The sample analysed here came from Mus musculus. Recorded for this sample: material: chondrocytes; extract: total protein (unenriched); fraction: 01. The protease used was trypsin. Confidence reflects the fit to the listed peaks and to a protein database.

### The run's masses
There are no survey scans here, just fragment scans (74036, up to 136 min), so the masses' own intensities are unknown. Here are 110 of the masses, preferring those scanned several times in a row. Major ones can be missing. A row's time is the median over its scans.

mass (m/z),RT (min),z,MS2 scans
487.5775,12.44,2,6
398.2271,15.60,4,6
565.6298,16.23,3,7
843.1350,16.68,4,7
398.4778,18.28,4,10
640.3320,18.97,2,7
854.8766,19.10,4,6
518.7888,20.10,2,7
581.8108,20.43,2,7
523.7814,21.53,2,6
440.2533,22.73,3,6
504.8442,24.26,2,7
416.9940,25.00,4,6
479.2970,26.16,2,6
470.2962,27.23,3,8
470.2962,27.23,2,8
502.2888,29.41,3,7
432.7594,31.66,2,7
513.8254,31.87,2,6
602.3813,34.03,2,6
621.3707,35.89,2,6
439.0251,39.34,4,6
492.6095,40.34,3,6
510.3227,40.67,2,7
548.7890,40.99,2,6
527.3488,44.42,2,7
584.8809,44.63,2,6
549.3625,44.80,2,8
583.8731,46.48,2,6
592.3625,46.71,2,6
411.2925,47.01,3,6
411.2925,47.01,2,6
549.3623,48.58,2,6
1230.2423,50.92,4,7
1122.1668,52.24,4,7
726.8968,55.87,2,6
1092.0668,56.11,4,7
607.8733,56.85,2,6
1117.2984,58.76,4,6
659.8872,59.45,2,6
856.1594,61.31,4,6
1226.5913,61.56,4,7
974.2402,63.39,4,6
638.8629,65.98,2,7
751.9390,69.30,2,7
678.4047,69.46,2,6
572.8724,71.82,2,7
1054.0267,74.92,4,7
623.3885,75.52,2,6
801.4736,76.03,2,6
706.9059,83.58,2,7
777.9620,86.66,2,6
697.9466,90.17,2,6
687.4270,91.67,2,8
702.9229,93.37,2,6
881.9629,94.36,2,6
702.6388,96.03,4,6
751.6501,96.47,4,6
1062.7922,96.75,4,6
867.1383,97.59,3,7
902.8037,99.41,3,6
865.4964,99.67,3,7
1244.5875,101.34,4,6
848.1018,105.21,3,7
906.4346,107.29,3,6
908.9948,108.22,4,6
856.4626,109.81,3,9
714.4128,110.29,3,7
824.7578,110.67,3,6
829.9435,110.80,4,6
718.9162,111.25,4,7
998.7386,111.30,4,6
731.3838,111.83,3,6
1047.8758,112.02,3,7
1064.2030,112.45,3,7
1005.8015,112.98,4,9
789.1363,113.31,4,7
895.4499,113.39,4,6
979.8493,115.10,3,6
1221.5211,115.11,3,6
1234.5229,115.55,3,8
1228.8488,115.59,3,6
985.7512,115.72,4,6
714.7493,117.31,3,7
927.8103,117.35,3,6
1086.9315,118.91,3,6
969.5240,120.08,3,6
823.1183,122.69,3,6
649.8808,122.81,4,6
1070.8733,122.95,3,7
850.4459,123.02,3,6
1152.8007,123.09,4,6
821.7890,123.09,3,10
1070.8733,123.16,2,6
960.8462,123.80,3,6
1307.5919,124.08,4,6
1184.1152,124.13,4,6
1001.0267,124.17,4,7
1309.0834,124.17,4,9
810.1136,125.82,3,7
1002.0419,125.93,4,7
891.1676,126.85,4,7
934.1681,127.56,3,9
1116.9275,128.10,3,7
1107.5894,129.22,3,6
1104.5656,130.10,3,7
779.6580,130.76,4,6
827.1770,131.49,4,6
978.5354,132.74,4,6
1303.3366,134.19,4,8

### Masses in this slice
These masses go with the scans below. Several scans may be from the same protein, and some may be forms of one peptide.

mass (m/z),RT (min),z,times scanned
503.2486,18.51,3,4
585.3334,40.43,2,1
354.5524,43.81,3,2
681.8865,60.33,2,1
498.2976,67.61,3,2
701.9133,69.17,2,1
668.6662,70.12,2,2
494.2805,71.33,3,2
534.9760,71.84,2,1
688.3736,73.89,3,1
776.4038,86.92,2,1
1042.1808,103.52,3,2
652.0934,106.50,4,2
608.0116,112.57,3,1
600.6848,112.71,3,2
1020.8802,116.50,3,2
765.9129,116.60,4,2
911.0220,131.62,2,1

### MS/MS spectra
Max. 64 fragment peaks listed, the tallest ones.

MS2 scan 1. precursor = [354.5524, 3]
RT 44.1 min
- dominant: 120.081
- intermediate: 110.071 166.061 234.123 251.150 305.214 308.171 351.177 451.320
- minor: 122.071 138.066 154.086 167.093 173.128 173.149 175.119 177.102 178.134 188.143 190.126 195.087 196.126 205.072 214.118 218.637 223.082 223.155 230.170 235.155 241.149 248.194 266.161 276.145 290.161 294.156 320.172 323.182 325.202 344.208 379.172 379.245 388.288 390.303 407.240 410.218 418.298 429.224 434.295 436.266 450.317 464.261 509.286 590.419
Annotated peaks: 451.32 (y1 +K[+304.2071]), 251.15 (b2 +IH), 308.17 (b3 +G), 407.24 (b4 +V), 464.26 (b5 +G), 434.30 (y1-NH3), 290.16 (b3-H2O), 223.16 (a2), 379.25 (a4), 436.27 (a5), 167.09 (int(HG-CO)), 195.09 (int(HG)), 214.12 (int(GVG)), 294.16 (int(HGV)), 351.18 (int(HGVG)), 110.07 (Imm-H), 120.08 (Imm-F), 305.21 (intact tag)
Proposed sequence: IHGVGFK[+304.2071]
Confidence in the match: fairly high, 95%
From: Large ribosomal subunit protein eL31 (Rpl31, P62900)

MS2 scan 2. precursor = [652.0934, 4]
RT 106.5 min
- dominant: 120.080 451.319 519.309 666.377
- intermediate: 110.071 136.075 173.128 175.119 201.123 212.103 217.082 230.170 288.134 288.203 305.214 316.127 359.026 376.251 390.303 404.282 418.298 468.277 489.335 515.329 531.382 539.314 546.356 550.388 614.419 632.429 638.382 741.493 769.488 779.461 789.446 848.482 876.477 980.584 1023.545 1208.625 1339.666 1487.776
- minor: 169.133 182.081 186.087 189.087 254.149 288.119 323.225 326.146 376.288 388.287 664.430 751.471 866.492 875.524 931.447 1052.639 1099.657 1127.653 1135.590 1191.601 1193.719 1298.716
Annotated peaks: 175.12 (y1 +R), 288.20 (y2 +I), 515.33 (y4 +NI), 789.45 (y6 +HH), 876.48 (y7 +S), 1023.55 (y8 +F), 1208.63 (y10 +GQ), 1339.67 (y11 +M), 404.28 (b1 +[+304.2071]-V), 519.31 (b2 +D), 666.38 (b3 +F), 779.46 (b4 +L), 866.49 (b5 +S), 1191.60 (y10-NH3), 848.48 (b5-H2O), 1135.59 (b8-H2O), 376.29 (a1), 638.38 (a3), 751.47 (a4), 173.13 (int(LS-CO)), 186.09 (int(GQ)), 189.09 (int(SE-CO)), 201.12 (int(LS)), 217.08 (int(SE)), 288.12 (int(SEA)), 110.07 (Imm-H), 120.08 (Imm-F), 305.21 (intact tag)
Proposed sequence: [+304.2071]-VDFLSEASIMGQFSHHNIIR
Confidence in the match: high, 99%
From: Ephrin type-A receptor 2 (Epha2, Q03145)

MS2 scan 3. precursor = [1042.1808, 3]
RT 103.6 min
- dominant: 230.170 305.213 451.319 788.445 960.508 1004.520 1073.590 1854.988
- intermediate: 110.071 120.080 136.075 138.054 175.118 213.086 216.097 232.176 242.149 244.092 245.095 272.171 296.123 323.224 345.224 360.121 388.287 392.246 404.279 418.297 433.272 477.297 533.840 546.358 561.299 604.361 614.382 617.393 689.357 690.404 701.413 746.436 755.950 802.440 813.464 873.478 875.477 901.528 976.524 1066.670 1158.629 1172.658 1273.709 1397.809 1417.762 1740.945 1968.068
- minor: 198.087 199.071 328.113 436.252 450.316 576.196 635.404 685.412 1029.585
Annotated peaks: 175.12 (y1 +R), 345.22 (y3 +VA), 561.30 (y5 +SE), 689.36 (y6 +Q), 802.44 (y7 +I), 873.48 (y8 +A), 960.51 (y9 +S), 1073.59 (y10 +L), 1172.66 (y11 +V), 1273.71 (y12 +T), 1417.76 (y14 +GS), 433.27 (b1 +[+304.2071]-Q), 546.36 (b2 +L), 617.39 (b3 +A), 746.44 (b4 +E), 875.48 (b5 +E), 1004.52 (b6 +E), 976.52 (a6), 360.12 (int(PM[+15.9949]D)), 576.20 (int(PM[+15.9949]DTD)), 305.21 (intact tag)
Proposed sequence: [+304.2071]-QLAEEEPM[+15.9949]DTDQGSTVLSAIQSEVAR
Confidence in the match: high, 99%
From: Ubiquitin carboxyl-terminal hydrolase isozyme L5 (Uchl5, Q9WUP7)

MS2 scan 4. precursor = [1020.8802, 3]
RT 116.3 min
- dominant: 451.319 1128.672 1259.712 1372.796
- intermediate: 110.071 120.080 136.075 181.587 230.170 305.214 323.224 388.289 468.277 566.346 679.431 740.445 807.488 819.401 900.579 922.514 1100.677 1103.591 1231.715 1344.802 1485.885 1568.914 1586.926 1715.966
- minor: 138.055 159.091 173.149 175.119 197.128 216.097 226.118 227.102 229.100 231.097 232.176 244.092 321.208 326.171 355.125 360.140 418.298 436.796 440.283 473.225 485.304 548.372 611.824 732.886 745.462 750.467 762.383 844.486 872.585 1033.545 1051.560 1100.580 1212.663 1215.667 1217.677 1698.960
Annotated peaks: 451.32 (y1 +K[+304.2071]), 566.35 (y2 +D), 679.43 (y3 +L), 750.47 (y4 +A), 807.49 (y5 +G), 922.51 (y6 +N[+0.9840]), 1051.56 (y7 +E), 468.28 (b1 +[+304.2071]-Y), 900.58 (b2 +K[+304.2071]), 1128.67 (b4 +PM), 1259.71 (b5 +M), 1372.80 (b6 +I), 1485.89 (b7 +I), 1586.93 (b8 +T), 1715.97 (b9 +E), 1033.55 (y7-H2O), 1568.91 (b8-H2O), 440.28 (a1), 872.59 (a2), 1100.68 (a4), 1231.72 (a5), 1344.80 (a6), 229.10 (int(PM)), 231.10 (int(TE)), 244.09 (int(N[+0.9840]GA)), 360.14 (int(PMM)), 473.23 (int(PMMI)), 136.08 (Imm-Y), 305.21 (intact tag)
Proposed sequence: [+304.2071]-YK[+304.2071]PMMIITEYMEN[+0.9840]GALDK[+304.2071]
Confidence in the match: fairly high, 90%
From: Ephrin type-A receptor 2 (Epha2, Q03145)

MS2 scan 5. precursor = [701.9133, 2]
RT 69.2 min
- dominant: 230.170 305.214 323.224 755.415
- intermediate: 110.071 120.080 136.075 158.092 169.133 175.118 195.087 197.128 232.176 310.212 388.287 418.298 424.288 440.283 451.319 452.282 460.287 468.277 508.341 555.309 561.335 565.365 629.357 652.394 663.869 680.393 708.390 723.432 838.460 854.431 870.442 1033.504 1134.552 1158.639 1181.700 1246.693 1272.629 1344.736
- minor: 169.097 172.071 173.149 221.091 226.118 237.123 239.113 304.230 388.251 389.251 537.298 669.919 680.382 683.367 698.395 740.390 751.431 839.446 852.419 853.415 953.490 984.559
Annotated peaks: 451.32 (y1 +K[+304.2071]), 652.39 (y3 +SN), 723.43 (y4 +A), 452.28 (b1 +[+304.2071]-F), 565.37 (b2 +I), 680.39 (b3 +D), 751.43 (b4 +A), 838.46 (b5 +S), 424.29 (a1), 120.08 (Imm-F), 305.21 (intact tag)
Proposed sequence: [+304.2071]-FIDASNK[+304.2071]
Confidence in the match: high, 99%
From: Ankyrin repeat and SAM domain-containing protein 1A (Anks1a, P59672)

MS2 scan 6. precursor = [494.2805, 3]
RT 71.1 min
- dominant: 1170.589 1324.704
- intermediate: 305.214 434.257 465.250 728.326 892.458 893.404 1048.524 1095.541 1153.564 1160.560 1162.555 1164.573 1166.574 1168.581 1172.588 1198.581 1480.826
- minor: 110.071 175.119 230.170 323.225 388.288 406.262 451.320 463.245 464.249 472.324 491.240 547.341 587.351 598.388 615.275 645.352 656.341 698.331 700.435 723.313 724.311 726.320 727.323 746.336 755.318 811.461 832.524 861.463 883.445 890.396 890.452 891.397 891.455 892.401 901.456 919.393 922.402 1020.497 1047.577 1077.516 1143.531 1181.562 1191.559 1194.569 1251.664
Annotated peaks: none
Proposed sequence: not identified

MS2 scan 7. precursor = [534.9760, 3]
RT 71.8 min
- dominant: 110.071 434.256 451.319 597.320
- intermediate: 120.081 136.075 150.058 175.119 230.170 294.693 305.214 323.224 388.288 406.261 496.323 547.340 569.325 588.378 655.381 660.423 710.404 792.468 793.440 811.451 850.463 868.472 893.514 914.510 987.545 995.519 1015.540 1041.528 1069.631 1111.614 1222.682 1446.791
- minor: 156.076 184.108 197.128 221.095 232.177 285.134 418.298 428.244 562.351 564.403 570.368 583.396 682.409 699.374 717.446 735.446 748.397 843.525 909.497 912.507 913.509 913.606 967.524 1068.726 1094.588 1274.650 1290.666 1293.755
Annotated peaks: 451.32 (y1 +K[+304.2071]), 588.38 (y2 +H), 294.69 (y2++), 735.45 (y3 +F), 792.47 (y4 +G), 893.51 (y5 +T), 434.26 (b1 +[+304.2071]-E), 597.32 (b2 +Y), 710.40 (b3 +L), 811.45 (b4 +T), 868.47 (b5 +G), 1015.54 (b6 +F), 570.37 (y2-H2O), 793.44 (b4-H2O), 850.46 (b5-H2O), 406.26 (a1), 569.33 (a2), 682.41 (a3), 987.55 (a6), 285.13 (int(FH)), 110.07 (Imm-H), 120.08 (Imm-F), 136.08 (Imm-Y), 305.21 (intact tag)
Proposed sequence: [+304.2071]-EYLTGFHK[+304.2071]
Confidence in the match: high, 99%
From: Nucleolar protein 12 (Nol12, Q8BG17)

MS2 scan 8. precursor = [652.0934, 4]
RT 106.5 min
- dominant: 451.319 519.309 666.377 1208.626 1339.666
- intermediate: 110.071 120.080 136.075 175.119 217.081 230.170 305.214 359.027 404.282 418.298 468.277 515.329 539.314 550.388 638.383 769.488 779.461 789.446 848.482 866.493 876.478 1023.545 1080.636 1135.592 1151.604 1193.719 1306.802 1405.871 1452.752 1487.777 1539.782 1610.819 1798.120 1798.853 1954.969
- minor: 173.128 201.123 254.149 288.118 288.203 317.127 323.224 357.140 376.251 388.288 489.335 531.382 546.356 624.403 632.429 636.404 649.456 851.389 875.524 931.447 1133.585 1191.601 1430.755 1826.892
Same precursor as scan 2 and at about the same time. The peaks in common include that scan's y1, y2, y4, y6, y7, y8, y10 and y11.
Annotated peaks: 175.12 (y1 +R), 288.20 (y2 +I), 515.33 (y4 +NI), 789.45 (y6 +HH), 876.48 (y7 +S), 1023.55 (y8 +F), 1151.60 (y9 +Q), 1208.63 (y10 +G), 1339.67 (y11 +M), 1452.75 (y12 +I), 1539.78 (y13 +S), 1610.82 (y14 +A), 1826.89 (y16 +SE), 404.28 (b1 +[+304.2071]-V), 519.31 (b2 +D), 666.38 (b3 +F), 779.46 (b4 +L), 866.49 (b5 +S), 1133.59 (y9-H2O), 1191.60 (y10-NH3), 848.48 (b5-H2O), 1135.59 (b8-H2O), 638.38 (a3), 173.13 (int(LS-CO)), 201.12 (int(LS)), 217.08 (int(SE)), 288.12 (int(SEA)), 317.13 (int(MGQ)), 110.07 (Imm-H), 120.08 (Imm-F), 305.21 (intact tag)
Proposed sequence: [+304.2071]-VDFLSEASIMGQFSHHNIIR
Confidence in the match: high, 99%
From: Ephrin type-A receptor 2 (Epha2, Q03145)

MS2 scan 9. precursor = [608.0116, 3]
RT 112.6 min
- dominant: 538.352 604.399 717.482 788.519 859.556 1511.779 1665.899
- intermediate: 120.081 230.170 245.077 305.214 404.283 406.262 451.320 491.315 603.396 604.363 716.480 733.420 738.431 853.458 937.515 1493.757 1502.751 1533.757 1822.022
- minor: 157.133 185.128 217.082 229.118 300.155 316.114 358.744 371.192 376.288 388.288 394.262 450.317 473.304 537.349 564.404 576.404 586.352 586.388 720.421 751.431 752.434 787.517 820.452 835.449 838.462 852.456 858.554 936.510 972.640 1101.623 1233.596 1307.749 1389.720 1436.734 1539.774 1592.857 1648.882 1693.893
Annotated peaks: none
Proposed sequence: no peptide assigned

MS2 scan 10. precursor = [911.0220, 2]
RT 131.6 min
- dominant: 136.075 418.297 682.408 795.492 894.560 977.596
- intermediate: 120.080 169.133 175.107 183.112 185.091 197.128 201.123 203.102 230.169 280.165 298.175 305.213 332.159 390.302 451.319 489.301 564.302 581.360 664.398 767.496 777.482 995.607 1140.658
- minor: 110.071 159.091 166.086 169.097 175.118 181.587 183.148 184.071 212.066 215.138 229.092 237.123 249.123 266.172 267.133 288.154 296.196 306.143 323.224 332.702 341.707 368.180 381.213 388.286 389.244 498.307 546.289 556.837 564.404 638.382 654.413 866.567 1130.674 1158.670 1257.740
Annotated peaks: 166.09 (y1 +F), 267.13 (y2 +T), 368.18 (y3 +T), 564.30 (y5 +PV), 418.30 (b1 +[+304.2071]-L), 581.36 (b2 +Y), 682.41 (b3 +T), 795.49 (b4 +L), 894.56 (b5 +V), 995.61 (b6 +T), 1158.67 (b7 +Y), 1257.74 (b8 +V), 249.12 (y2-H2O), 546.29 (y5-H2O), 664.40 (b3-H2O), 777.48 (b4-H2O), 977.60 (b6-H2O), 1140.66 (b7-H2O), 390.30 (a1), 654.41 (a3), 767.50 (a4), 866.57 (a5), 1130.67 (a7), 169.13 (int(VP-CO)), 175.11 (int(TT-CO)), 183.11 (int(VT-H2O)), 185.09 (int(TT-H2O)), 197.13 (int(VP)), 201.12 (int(VT)), 203.10 (int(TT)), 215.14 (int(TL)), 280.17 (int(PVT-H2O)), 296.20 (int(VPV)), 298.18 (int(PVT)), 120.08 (Imm-F), 136.08 (Imm-Y), 305.21 (intact tag)
Proposed sequence: [+304.2071]-LYTLVTYVPVTTF
Confidence in the match: high, 99%
From: Large ribosomal subunit protein eL31 (Rpl31, P62900)

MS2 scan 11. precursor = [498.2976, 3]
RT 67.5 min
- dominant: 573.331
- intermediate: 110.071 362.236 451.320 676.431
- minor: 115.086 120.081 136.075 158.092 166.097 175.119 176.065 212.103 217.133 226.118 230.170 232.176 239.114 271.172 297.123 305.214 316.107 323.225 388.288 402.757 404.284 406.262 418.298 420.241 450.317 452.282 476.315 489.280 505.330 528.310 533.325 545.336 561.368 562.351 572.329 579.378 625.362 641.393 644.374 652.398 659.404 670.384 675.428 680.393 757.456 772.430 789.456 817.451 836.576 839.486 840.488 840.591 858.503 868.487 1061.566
Annotated peaks: 451.32 (y1 +K[+304.2071]), 579.38 (y2 +Q), 676.43 (y3 +P), 362.24 (b1 +[+304.2071]-G), 573.33 (b3 +PN), 670.38 (b4 +P), 817.45 (b5 +F), 561.37 (y2-H2O), 562.35 (y2-NH3), 659.40 (y3-NH3), 545.34 (a3), 789.46 (a5), 212.10 (int(PN)), 226.12 (int(PQ)), 120.08 (Imm-F), 305.21 (intact tag)
Proposed sequence: [+304.2071]-GPNPFPQK[+304.2071]
Confidence in the match: high, 99%
From: E3 ubiquitin-protein ligase UBR2 (Ubr2, Q6WKZ8)

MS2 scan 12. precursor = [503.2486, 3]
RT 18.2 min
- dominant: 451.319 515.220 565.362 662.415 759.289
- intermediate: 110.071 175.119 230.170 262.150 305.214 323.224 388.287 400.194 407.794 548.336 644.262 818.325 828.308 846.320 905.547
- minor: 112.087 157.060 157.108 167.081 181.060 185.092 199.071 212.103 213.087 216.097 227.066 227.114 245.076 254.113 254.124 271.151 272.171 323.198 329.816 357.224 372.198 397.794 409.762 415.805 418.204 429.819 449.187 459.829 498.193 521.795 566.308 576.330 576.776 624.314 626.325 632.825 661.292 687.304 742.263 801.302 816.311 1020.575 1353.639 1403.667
Annotated peaks: 451.32 (y1 +K[+304.2071]), 565.36 (y2 +N), 662.42 (y3 +P), 271.15 (b2 +RN), 400.19 (b3 +E), 515.22 (b4 +D), 644.26 (b5 +E), 759.29 (b6 +D), 846.32 (b7 +S), 548.34 (y2-NH3), 323.20 (y3-NH3++), 254.12 (b2-NH3), 498.19 (b4-NH3), 742.26 (b6-NH3), 828.31 (b7-H2O), 372.20 (a3), 818.33 (a7), 167.08 (int(SP-H2O)), 185.09 (int(SP)), 212.10 (int(PN)), 227.07 (int(ED-H2O)), 245.08 (int(ED)), 112.09 (Imm-R-NH3), 305.21 (intact tag)
Proposed sequence: RNEDEDSPNK[+304.2071]
Confidence in the match: high, 99%
From: Large ribosomal subunit protein eL31 (Rpl31, P62900)

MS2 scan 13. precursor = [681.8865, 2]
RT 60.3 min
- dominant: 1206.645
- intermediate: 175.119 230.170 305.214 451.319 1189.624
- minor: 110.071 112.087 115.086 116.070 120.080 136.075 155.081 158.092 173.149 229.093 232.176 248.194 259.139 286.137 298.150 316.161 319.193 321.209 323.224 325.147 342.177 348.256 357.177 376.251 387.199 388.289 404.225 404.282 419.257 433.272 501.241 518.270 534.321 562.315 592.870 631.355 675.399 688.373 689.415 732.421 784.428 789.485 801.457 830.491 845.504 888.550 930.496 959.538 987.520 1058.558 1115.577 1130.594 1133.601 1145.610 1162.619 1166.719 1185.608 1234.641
Annotated peaks: 175.12 (y1 +R), 404.23 (y4 +AGT), 518.27 (y6 +GG), 631.36 (y7 +L), 688.37 (y8 +G), 801.46 (y9 +L), 930.50 (y10 +E), 987.52 (y11 +G), 376.25 (b1 +[+304.2071]-A), 433.27 (b2 +G), 562.32 (b3 +E), 675.40 (b4 +L), 732.42 (b5 +G), 845.50 (b6 +L), 959.54 (b8 +GG), 158.09 (y1-NH3), 259.14 (y2-NH3), 316.16 (y3-NH3), 387.20 (y4-NH3), 501.24 (y6-NH3), 784.43 (y9-NH3), 348.26 (a1), 534.32 (a3), 357.18 (int(GELG)), 112.09 (Imm-R-NH3), 305.21 (intact tag)
Proposed sequence: [+304.2071]-AGELGLGGAGTR
Confidence in the match: high, 99%
From: Nuclear protein AMMECR1 (Ammecr1, Q9JHT5)

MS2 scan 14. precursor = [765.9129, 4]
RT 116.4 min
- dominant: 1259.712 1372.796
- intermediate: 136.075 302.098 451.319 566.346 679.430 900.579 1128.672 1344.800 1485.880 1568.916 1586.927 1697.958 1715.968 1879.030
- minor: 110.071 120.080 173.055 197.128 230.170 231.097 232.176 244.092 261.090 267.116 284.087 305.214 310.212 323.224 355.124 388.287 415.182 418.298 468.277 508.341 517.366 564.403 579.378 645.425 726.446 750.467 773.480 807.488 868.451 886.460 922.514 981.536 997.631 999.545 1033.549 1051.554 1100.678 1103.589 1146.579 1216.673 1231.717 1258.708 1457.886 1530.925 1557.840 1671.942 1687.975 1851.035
The same neutral mass as scan 4, in a different charge state and at about the same time. The peaks in common include scan 4's b9, y1, y2, y3, y4, y5, y6 and y7.
Annotated peaks: 451.32 (y1 +K[+304.2071]), 566.35 (y2 +D), 679.43 (y3 +L), 750.47 (y4 +A), 807.49 (y5 +G), 922.51 (y6 +N[+0.9840]), 1051.55 (y7 +E), 468.28 (b1 +[+304.2071]-Y), 900.58 (b2 +K[+304.2071]), 997.63 (b3 +P), 1128.67 (b4 +M), 1259.71 (b5 +M), 1372.80 (b6 +I), 1485.88 (b7 +I), 1586.93 (b8 +T), 1715.97 (b9 +E), 1879.03 (b10 +Y), 1033.55 (y7-H2O), 1568.92 (b8-H2O), 1697.96 (b9-H2O), 1100.68 (a4), 1231.72 (a5), 1344.80 (a6), 1457.89 (a7), 1687.98 (a9), 1851.04 (a10), 173.06 (int(N[+0.9840]G)), 231.10 (int(TE)), 244.09 (int(N[+0.9840]GA)), 261.09 (int(ME)), 284.09 (int(EN[+0.9840]G-H2O)), 302.10 (int(EN[+0.9840]G)), 136.08 (Imm-Y), 305.21 (intact tag)
Proposed sequence: [+304.2071]-YK[+304.2071]PMMIITEYMEN[+0.9840]GALDK[+304.2071]
Confidence in the match: high, 99%
From: Ephrin type-A receptor 2 (Epha2, Q03145)

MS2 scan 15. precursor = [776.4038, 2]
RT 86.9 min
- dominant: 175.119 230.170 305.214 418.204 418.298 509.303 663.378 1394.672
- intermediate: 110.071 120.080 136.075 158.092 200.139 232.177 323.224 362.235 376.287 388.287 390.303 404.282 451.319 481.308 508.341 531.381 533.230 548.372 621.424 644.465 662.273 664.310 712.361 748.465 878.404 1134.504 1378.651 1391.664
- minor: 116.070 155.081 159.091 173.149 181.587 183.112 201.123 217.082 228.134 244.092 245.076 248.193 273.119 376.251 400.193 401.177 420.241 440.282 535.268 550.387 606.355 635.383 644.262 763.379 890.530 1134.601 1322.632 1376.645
Annotated peaks: 175.12 (y1 +R), 418.20 (y3 +QD), 533.23 (y4 +D), 662.27 (y5 +E), 1134.50 (y9), 418.30 (b1 +[+304.2071]-I), 531.38 (b2 +L), 644.47 (b3 +L), 890.53 (b5 +MD), 1134.60 (b7 +ED), 158.09 (y1-NH3), 273.12 (y2-NH3), 400.19 (y3-H2O), 401.18 (y3-NH3), 644.26 (y5-H2O), 390.30 (a1), 305.21 (intact tag)
Proposed sequence: [+304.2071]-ILLMDEDQDR
Confidence in the match: high, 99%
From: Semaphorin-3C (Sema3c, Q62181)

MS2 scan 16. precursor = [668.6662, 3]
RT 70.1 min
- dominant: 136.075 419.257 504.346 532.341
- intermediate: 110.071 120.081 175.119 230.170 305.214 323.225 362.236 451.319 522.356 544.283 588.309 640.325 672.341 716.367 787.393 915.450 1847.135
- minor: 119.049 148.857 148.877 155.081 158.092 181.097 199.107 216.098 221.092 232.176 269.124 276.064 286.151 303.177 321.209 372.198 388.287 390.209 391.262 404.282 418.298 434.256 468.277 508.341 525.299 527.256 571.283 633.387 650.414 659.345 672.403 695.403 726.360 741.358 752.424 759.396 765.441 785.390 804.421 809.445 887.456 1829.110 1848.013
Annotated peaks: 451.32 (y1 +K[+304.2071]), 522.36 (y2 +A), 650.41 (y3 +Q), 765.44 (y4 +D), 468.28 (b1 +[+304.2071]-Y), 525.30 (b2 +G), 640.33 (b3 +D), 787.39 (b4 +F), 915.45 (b5 +Q), 504.35 (y2-H2O), 633.39 (y3-NH3), 759.40 (a4), 887.46 (a5), 120.08 (Imm-F), 136.08 (Imm-Y), 305.21 (intact tag)
Proposed sequence: [+304.2071]-YGDFQYC[+57.0215]DQAK[+304.2071] via the M+1 peak
Confidence in the match: high, 99%
From: E3 ubiquitin-protein ligase UBR2 (Ubr2, Q6WKZ8)

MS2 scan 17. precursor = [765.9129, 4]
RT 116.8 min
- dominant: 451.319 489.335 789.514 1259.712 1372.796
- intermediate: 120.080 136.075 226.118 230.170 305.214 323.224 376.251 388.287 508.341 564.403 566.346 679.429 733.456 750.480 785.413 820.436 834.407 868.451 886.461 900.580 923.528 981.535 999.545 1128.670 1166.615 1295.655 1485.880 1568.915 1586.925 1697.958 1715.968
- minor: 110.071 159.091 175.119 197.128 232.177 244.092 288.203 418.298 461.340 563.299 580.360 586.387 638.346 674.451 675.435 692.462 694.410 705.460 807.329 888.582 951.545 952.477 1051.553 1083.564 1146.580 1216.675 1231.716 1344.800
The same precursor as scan 14 and at about the same time. Recurring here: scan 14's b6, b7, b8, b9, y1, y2, y3 and y7.
Annotated peaks: 451.32 (y1 +K[+304.2071]), 566.35 (y2 +D), 679.43 (y3 +L), 1051.55 (y7), 900.58 (b2 +[+304.2071]-YK[+304.2071]), 1128.67 (b4 +PM), 1259.71 (b5 +M), 1372.80 (b6 +I), 1485.88 (b7 +I), 1586.93 (b8 +T), 1715.97 (b9 +E), 1568.92 (b8-H2O), 1697.96 (b9-H2O), 1231.72 (a5), 1344.80 (a6), 244.09 (int(N[+0.9840]GA)), 136.08 (Imm-Y), 305.21 (intact tag)
Proposed sequence: [+304.2071]-YK[+304.2071]PMMIITEYMEN[+0.9840]GALDK[+304.2071]
Confidence in the match: fairly high, 90%
From: Ephrin type-A receptor 2 (Epha2, Q03145)

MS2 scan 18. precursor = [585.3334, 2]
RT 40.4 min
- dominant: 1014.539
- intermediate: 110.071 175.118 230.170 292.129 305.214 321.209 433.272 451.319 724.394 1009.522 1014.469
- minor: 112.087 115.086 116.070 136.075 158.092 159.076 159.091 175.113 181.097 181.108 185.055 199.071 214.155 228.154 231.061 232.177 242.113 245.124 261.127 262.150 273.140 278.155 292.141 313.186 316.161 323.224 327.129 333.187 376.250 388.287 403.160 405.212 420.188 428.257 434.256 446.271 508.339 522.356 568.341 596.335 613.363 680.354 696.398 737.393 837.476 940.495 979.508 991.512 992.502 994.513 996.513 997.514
Annotated peaks: 175.12 (y1 +R), 262.15 (y2 +S), 333.19 (y3 +A), 446.27 (y4 +I), 737.39 (y6 +YQ), 433.27 (b1 +[+304.2071]-Q), 596.34 (b2 +Y), 724.39 (b3 +Q), 837.48 (b4 +I), 158.09 (y1-NH3), 245.12 (y2-NH3), 316.16 (y3-NH3), 428.26 (y4-H2O), 568.34 (a2), 696.40 (a3), 313.19 (int(QIA)), 405.21 (int(YQI)), 112.09 (Imm-R-NH3), 136.08 (Imm-Y), 305.21 (intact tag)
Proposed sequence: [+304.2071]-QYQIASR
Confidence in the match: high, 99%
From: Protein Smaug homolog 1 (Samd4a, Q8CBY1)

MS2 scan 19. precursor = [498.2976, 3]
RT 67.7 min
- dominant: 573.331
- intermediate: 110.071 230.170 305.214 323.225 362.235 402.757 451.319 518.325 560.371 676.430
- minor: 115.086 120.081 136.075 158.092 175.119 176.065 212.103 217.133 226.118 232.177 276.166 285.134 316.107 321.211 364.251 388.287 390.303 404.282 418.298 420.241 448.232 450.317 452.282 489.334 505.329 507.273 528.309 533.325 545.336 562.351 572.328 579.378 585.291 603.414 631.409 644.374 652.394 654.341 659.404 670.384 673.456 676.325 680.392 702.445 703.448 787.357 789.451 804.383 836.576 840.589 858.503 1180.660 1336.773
Same precursor as scan 11 and at about the same time. Recurring here: that scan's b1, b3, b4, y1, y2 and y3.
Annotated peaks: 451.32 (y1 +K[+304.2071]), 579.38 (y2 +Q), 676.43 (y3 +P), 362.24 (b1 +[+304.2071]-G), 573.33 (b3 +PN), 670.38 (b4 +P), 562.35 (y2-NH3), 659.40 (y3-NH3), 545.34 (a3), 212.10 (int(PN)), 226.12 (int(PQ)), 120.08 (Imm-F), 305.21 (intact tag)
Proposed sequence: [+304.2071]-GPNPFPQK[+304.2071]
Confidence in the match: high, 99%
From: E3 ubiquitin-protein ligase UBR2 (Ubr2, Q6WKZ8)

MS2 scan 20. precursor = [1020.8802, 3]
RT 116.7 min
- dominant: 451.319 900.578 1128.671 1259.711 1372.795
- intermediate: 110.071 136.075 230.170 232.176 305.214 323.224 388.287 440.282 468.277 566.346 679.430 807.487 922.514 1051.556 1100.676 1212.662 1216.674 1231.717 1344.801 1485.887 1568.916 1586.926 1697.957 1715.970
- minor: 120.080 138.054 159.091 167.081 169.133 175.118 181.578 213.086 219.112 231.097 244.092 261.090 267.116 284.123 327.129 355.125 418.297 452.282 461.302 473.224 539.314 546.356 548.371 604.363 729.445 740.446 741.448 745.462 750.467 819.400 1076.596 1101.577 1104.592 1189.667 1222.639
The same precursor as scan 4 and at about the same time. The peaks in common include that scan's b9, y1, y2, y3, y4, y5, y6 and y7.
Annotated peaks: 451.32 (y1 +K[+304.2071]), 566.35 (y2 +D), 679.43 (y3 +L), 750.47 (y4 +A), 807.49 (y5 +G), 922.51 (y6 +N[+0.9840]), 1051.56 (y7 +E), 468.28 (b1 +[+304.2071]-Y), 900.58 (b2 +K[+304.2071]), 1128.67 (b4 +PM), 1259.71 (b5 +M), 1372.80 (b6 +I), 1485.89 (b7 +I), 1586.93 (b8 +T), 1715.97 (b9 +E), 1568.92 (b8-H2O), 1697.96 (b9-H2O), 440.28 (a1), 1100.68 (a4), 1231.72 (a5), 1344.80 (a6), 213.09 (int(TE-H2O)), 231.10 (int(TE)), 244.09 (int(N[+0.9840]GA)), 261.09 (int(ME)), 473.22 (int(PMMI)), 136.08 (Imm-Y), 305.21 (intact tag)
Proposed sequence: [+304.2071]-YK[+304.2071]PMMIITEYMEN[+0.9840]GALDK[+304.2071]
Confidence in the match: fairly high, 90%
From: Ephrin type-A receptor 2 (Epha2, Q03145)

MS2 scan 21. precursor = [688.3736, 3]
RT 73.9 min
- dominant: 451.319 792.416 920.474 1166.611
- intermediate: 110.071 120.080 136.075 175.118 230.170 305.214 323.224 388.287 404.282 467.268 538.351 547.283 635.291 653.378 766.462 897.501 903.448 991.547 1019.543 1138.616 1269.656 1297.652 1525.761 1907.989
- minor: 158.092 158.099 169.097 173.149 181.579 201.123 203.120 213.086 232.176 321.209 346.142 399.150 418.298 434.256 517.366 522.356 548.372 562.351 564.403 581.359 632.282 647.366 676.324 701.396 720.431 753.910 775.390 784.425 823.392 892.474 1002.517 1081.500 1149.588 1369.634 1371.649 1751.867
Annotated peaks: 451.32 (y1 +K[+304.2071]), 538.35 (y2 +S), 653.38 (y3 +D), 766.46 (y4 +I), 897.50 (y5 +M), 792.42 (b4), 920.47 (b5 +Q), 1019.54 (b6 +V), 1166.61 (b7 +F), 1297.65 (b8 +M), 1525.76 (b10 +ID), 775.39 (b4-NH3), 903.45 (b5-NH3), 1002.52 (b6-NH3), 1149.59 (b7-NH3), 892.47 (a5), 991.55 (a6), 1138.62 (a7), 1269.66 (a8), 120.08 (Imm-F), 305.21 (intact tag)
Proposed sequence: [+304.2071]-RSEDQVFMIDSK[+304.2071]
Confidence in the match: high, 99%
From: Semaphorin-3C (Sema3c, Q62181)

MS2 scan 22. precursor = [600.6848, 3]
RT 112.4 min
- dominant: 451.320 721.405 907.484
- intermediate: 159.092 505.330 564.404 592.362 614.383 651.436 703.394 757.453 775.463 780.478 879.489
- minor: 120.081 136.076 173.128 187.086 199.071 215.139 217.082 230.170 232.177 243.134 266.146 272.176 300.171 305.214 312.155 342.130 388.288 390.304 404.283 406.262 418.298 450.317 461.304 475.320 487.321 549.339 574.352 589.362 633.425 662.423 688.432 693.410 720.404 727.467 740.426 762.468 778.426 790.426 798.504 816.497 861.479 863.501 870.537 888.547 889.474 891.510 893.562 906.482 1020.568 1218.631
Annotated peaks: 451.32 (y1 +K[+304.2071]), 564.40 (y2 +I), 651.44 (y3 +S), 780.48 (y4 +E), 893.56 (y5 +L), 406.26 (b1 +[+304.2071]-T), 505.33 (b2 +V), 592.36 (b3 +S), 721.41 (b4 +E), 907.48 (b5 +W), 1020.57 (b6 +L), 633.43 (y3-H2O), 762.47 (y4-H2O), 487.32 (b2-H2O), 574.35 (b3-H2O), 703.39 (b4-H2O), 889.47 (b5-H2O), 1218.63 (b8-H2O), 693.41 (a4), 879.49 (a5), 199.07 (int(SE-H2O)), 215.14 (int(LE-CO)), 217.08 (int(SE)), 243.13 (int(LE)), 272.18 (int(WL-CO)), 300.17 (int(WL)), 159.09 (Imm-W), 305.21 (intact tag)
Proposed sequence: [+304.2071]-TVSEWLESIK[+304.2071]
Confidence in the match: high, 99%
From: Ephrin type-A receptor 2 (Epha2, Q03145)
Likely also present: [+304.2071]-VANVSLLALYK[+304.2071], 3+, precursor 600.38. Ions: 475.32 (b2), 589.36 (b3), 614.38 (y2), 688.43 (b4), 727.47 (y3), 775.46 (b5), 798.50 (y4), 888.55 (b6)

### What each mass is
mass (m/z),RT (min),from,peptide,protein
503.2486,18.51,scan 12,RNEDEDSPNK[+304.2071],Rpl31
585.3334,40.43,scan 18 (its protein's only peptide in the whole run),[+304.2071]-QYQIASR,Samd4a (rests on one peptide)
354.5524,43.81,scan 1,IHGVGFK[+304.2071],Rpl31
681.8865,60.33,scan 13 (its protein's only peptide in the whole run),[+304.2071]-AGELGLGGAGTR,Ammecr1 (rests on one peptide)
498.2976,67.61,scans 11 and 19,[+304.2071]-GPNPFPQK[+304.2071],Ubr2
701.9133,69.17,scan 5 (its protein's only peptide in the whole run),[+304.2071]-FIDASNK[+304.2071],Anks1a (rests on one peptide)
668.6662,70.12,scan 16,[+304.2071]-YGDFQYC[+57.0215]DQAK[+304.2071] via the M+1 peak,Ubr2
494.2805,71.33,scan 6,unassigned,-
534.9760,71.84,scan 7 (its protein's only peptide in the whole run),[+304.2071]-EYLTGFHK[+304.2071],Nol12 (rests on one peptide)
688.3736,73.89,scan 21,[+304.2071]-RSEDQVFMIDSK[+304.2071],Sema3c
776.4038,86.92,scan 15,[+304.2071]-ILLMDEDQDR,Sema3c
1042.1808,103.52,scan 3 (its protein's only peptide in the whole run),[+304.2071]-QLAEEEPM[+15.9949]DTDQGSTVLSAIQSEVAR,Uchl5 (rests on one peptide)
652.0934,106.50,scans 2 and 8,[+304.2071]-VDFLSEASIMGQFSHHNIIR,Epha2
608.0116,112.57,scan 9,unassigned,-
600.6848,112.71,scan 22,[+304.2071]-TVSEWLESIK[+304.2071],Epha2
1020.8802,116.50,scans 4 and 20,[+304.2071]-YK[+304.2071]PMMIITEYMEN[+0.9840]GALDK[+304.2071],Epha2
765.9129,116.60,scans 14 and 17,[+304.2071]-YK[+304.2071]PMMIITEYMEN[+0.9840]GALDK[+304.2071],Epha2
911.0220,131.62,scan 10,[+304.2071]-LYTLVTYVPVTTF,Rpl31

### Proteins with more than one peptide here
- Scans 1, 10 and 12: 3 peptides of Large ribosomal subunit protein eL31 (Rpl31, P62900). These scans cover residues 33-39 and 92-114 of its 125 residues.
- Scans 2, 4, 8, 14, 17, 20 and 22: 3 peptides of Ephrin type-A receptor 2 (Epha2, Q03145). These scans cover residues 659-678, 686-703 and 909-918 of its 977 residues.
- Scans 11, 16 and 19: 2 peptides of E3 ubiquitin-protein ligase UBR2 (Ubr2, Q6WKZ8). These scans cover residues 53-60 and 274-284 of its 1755 residues.
- Scans 15 and 21: 2 peptides of Semaphorin-3C (Sema3c, Q62181). These scans cover residues 56-65 and 147-158 of its 751 residues.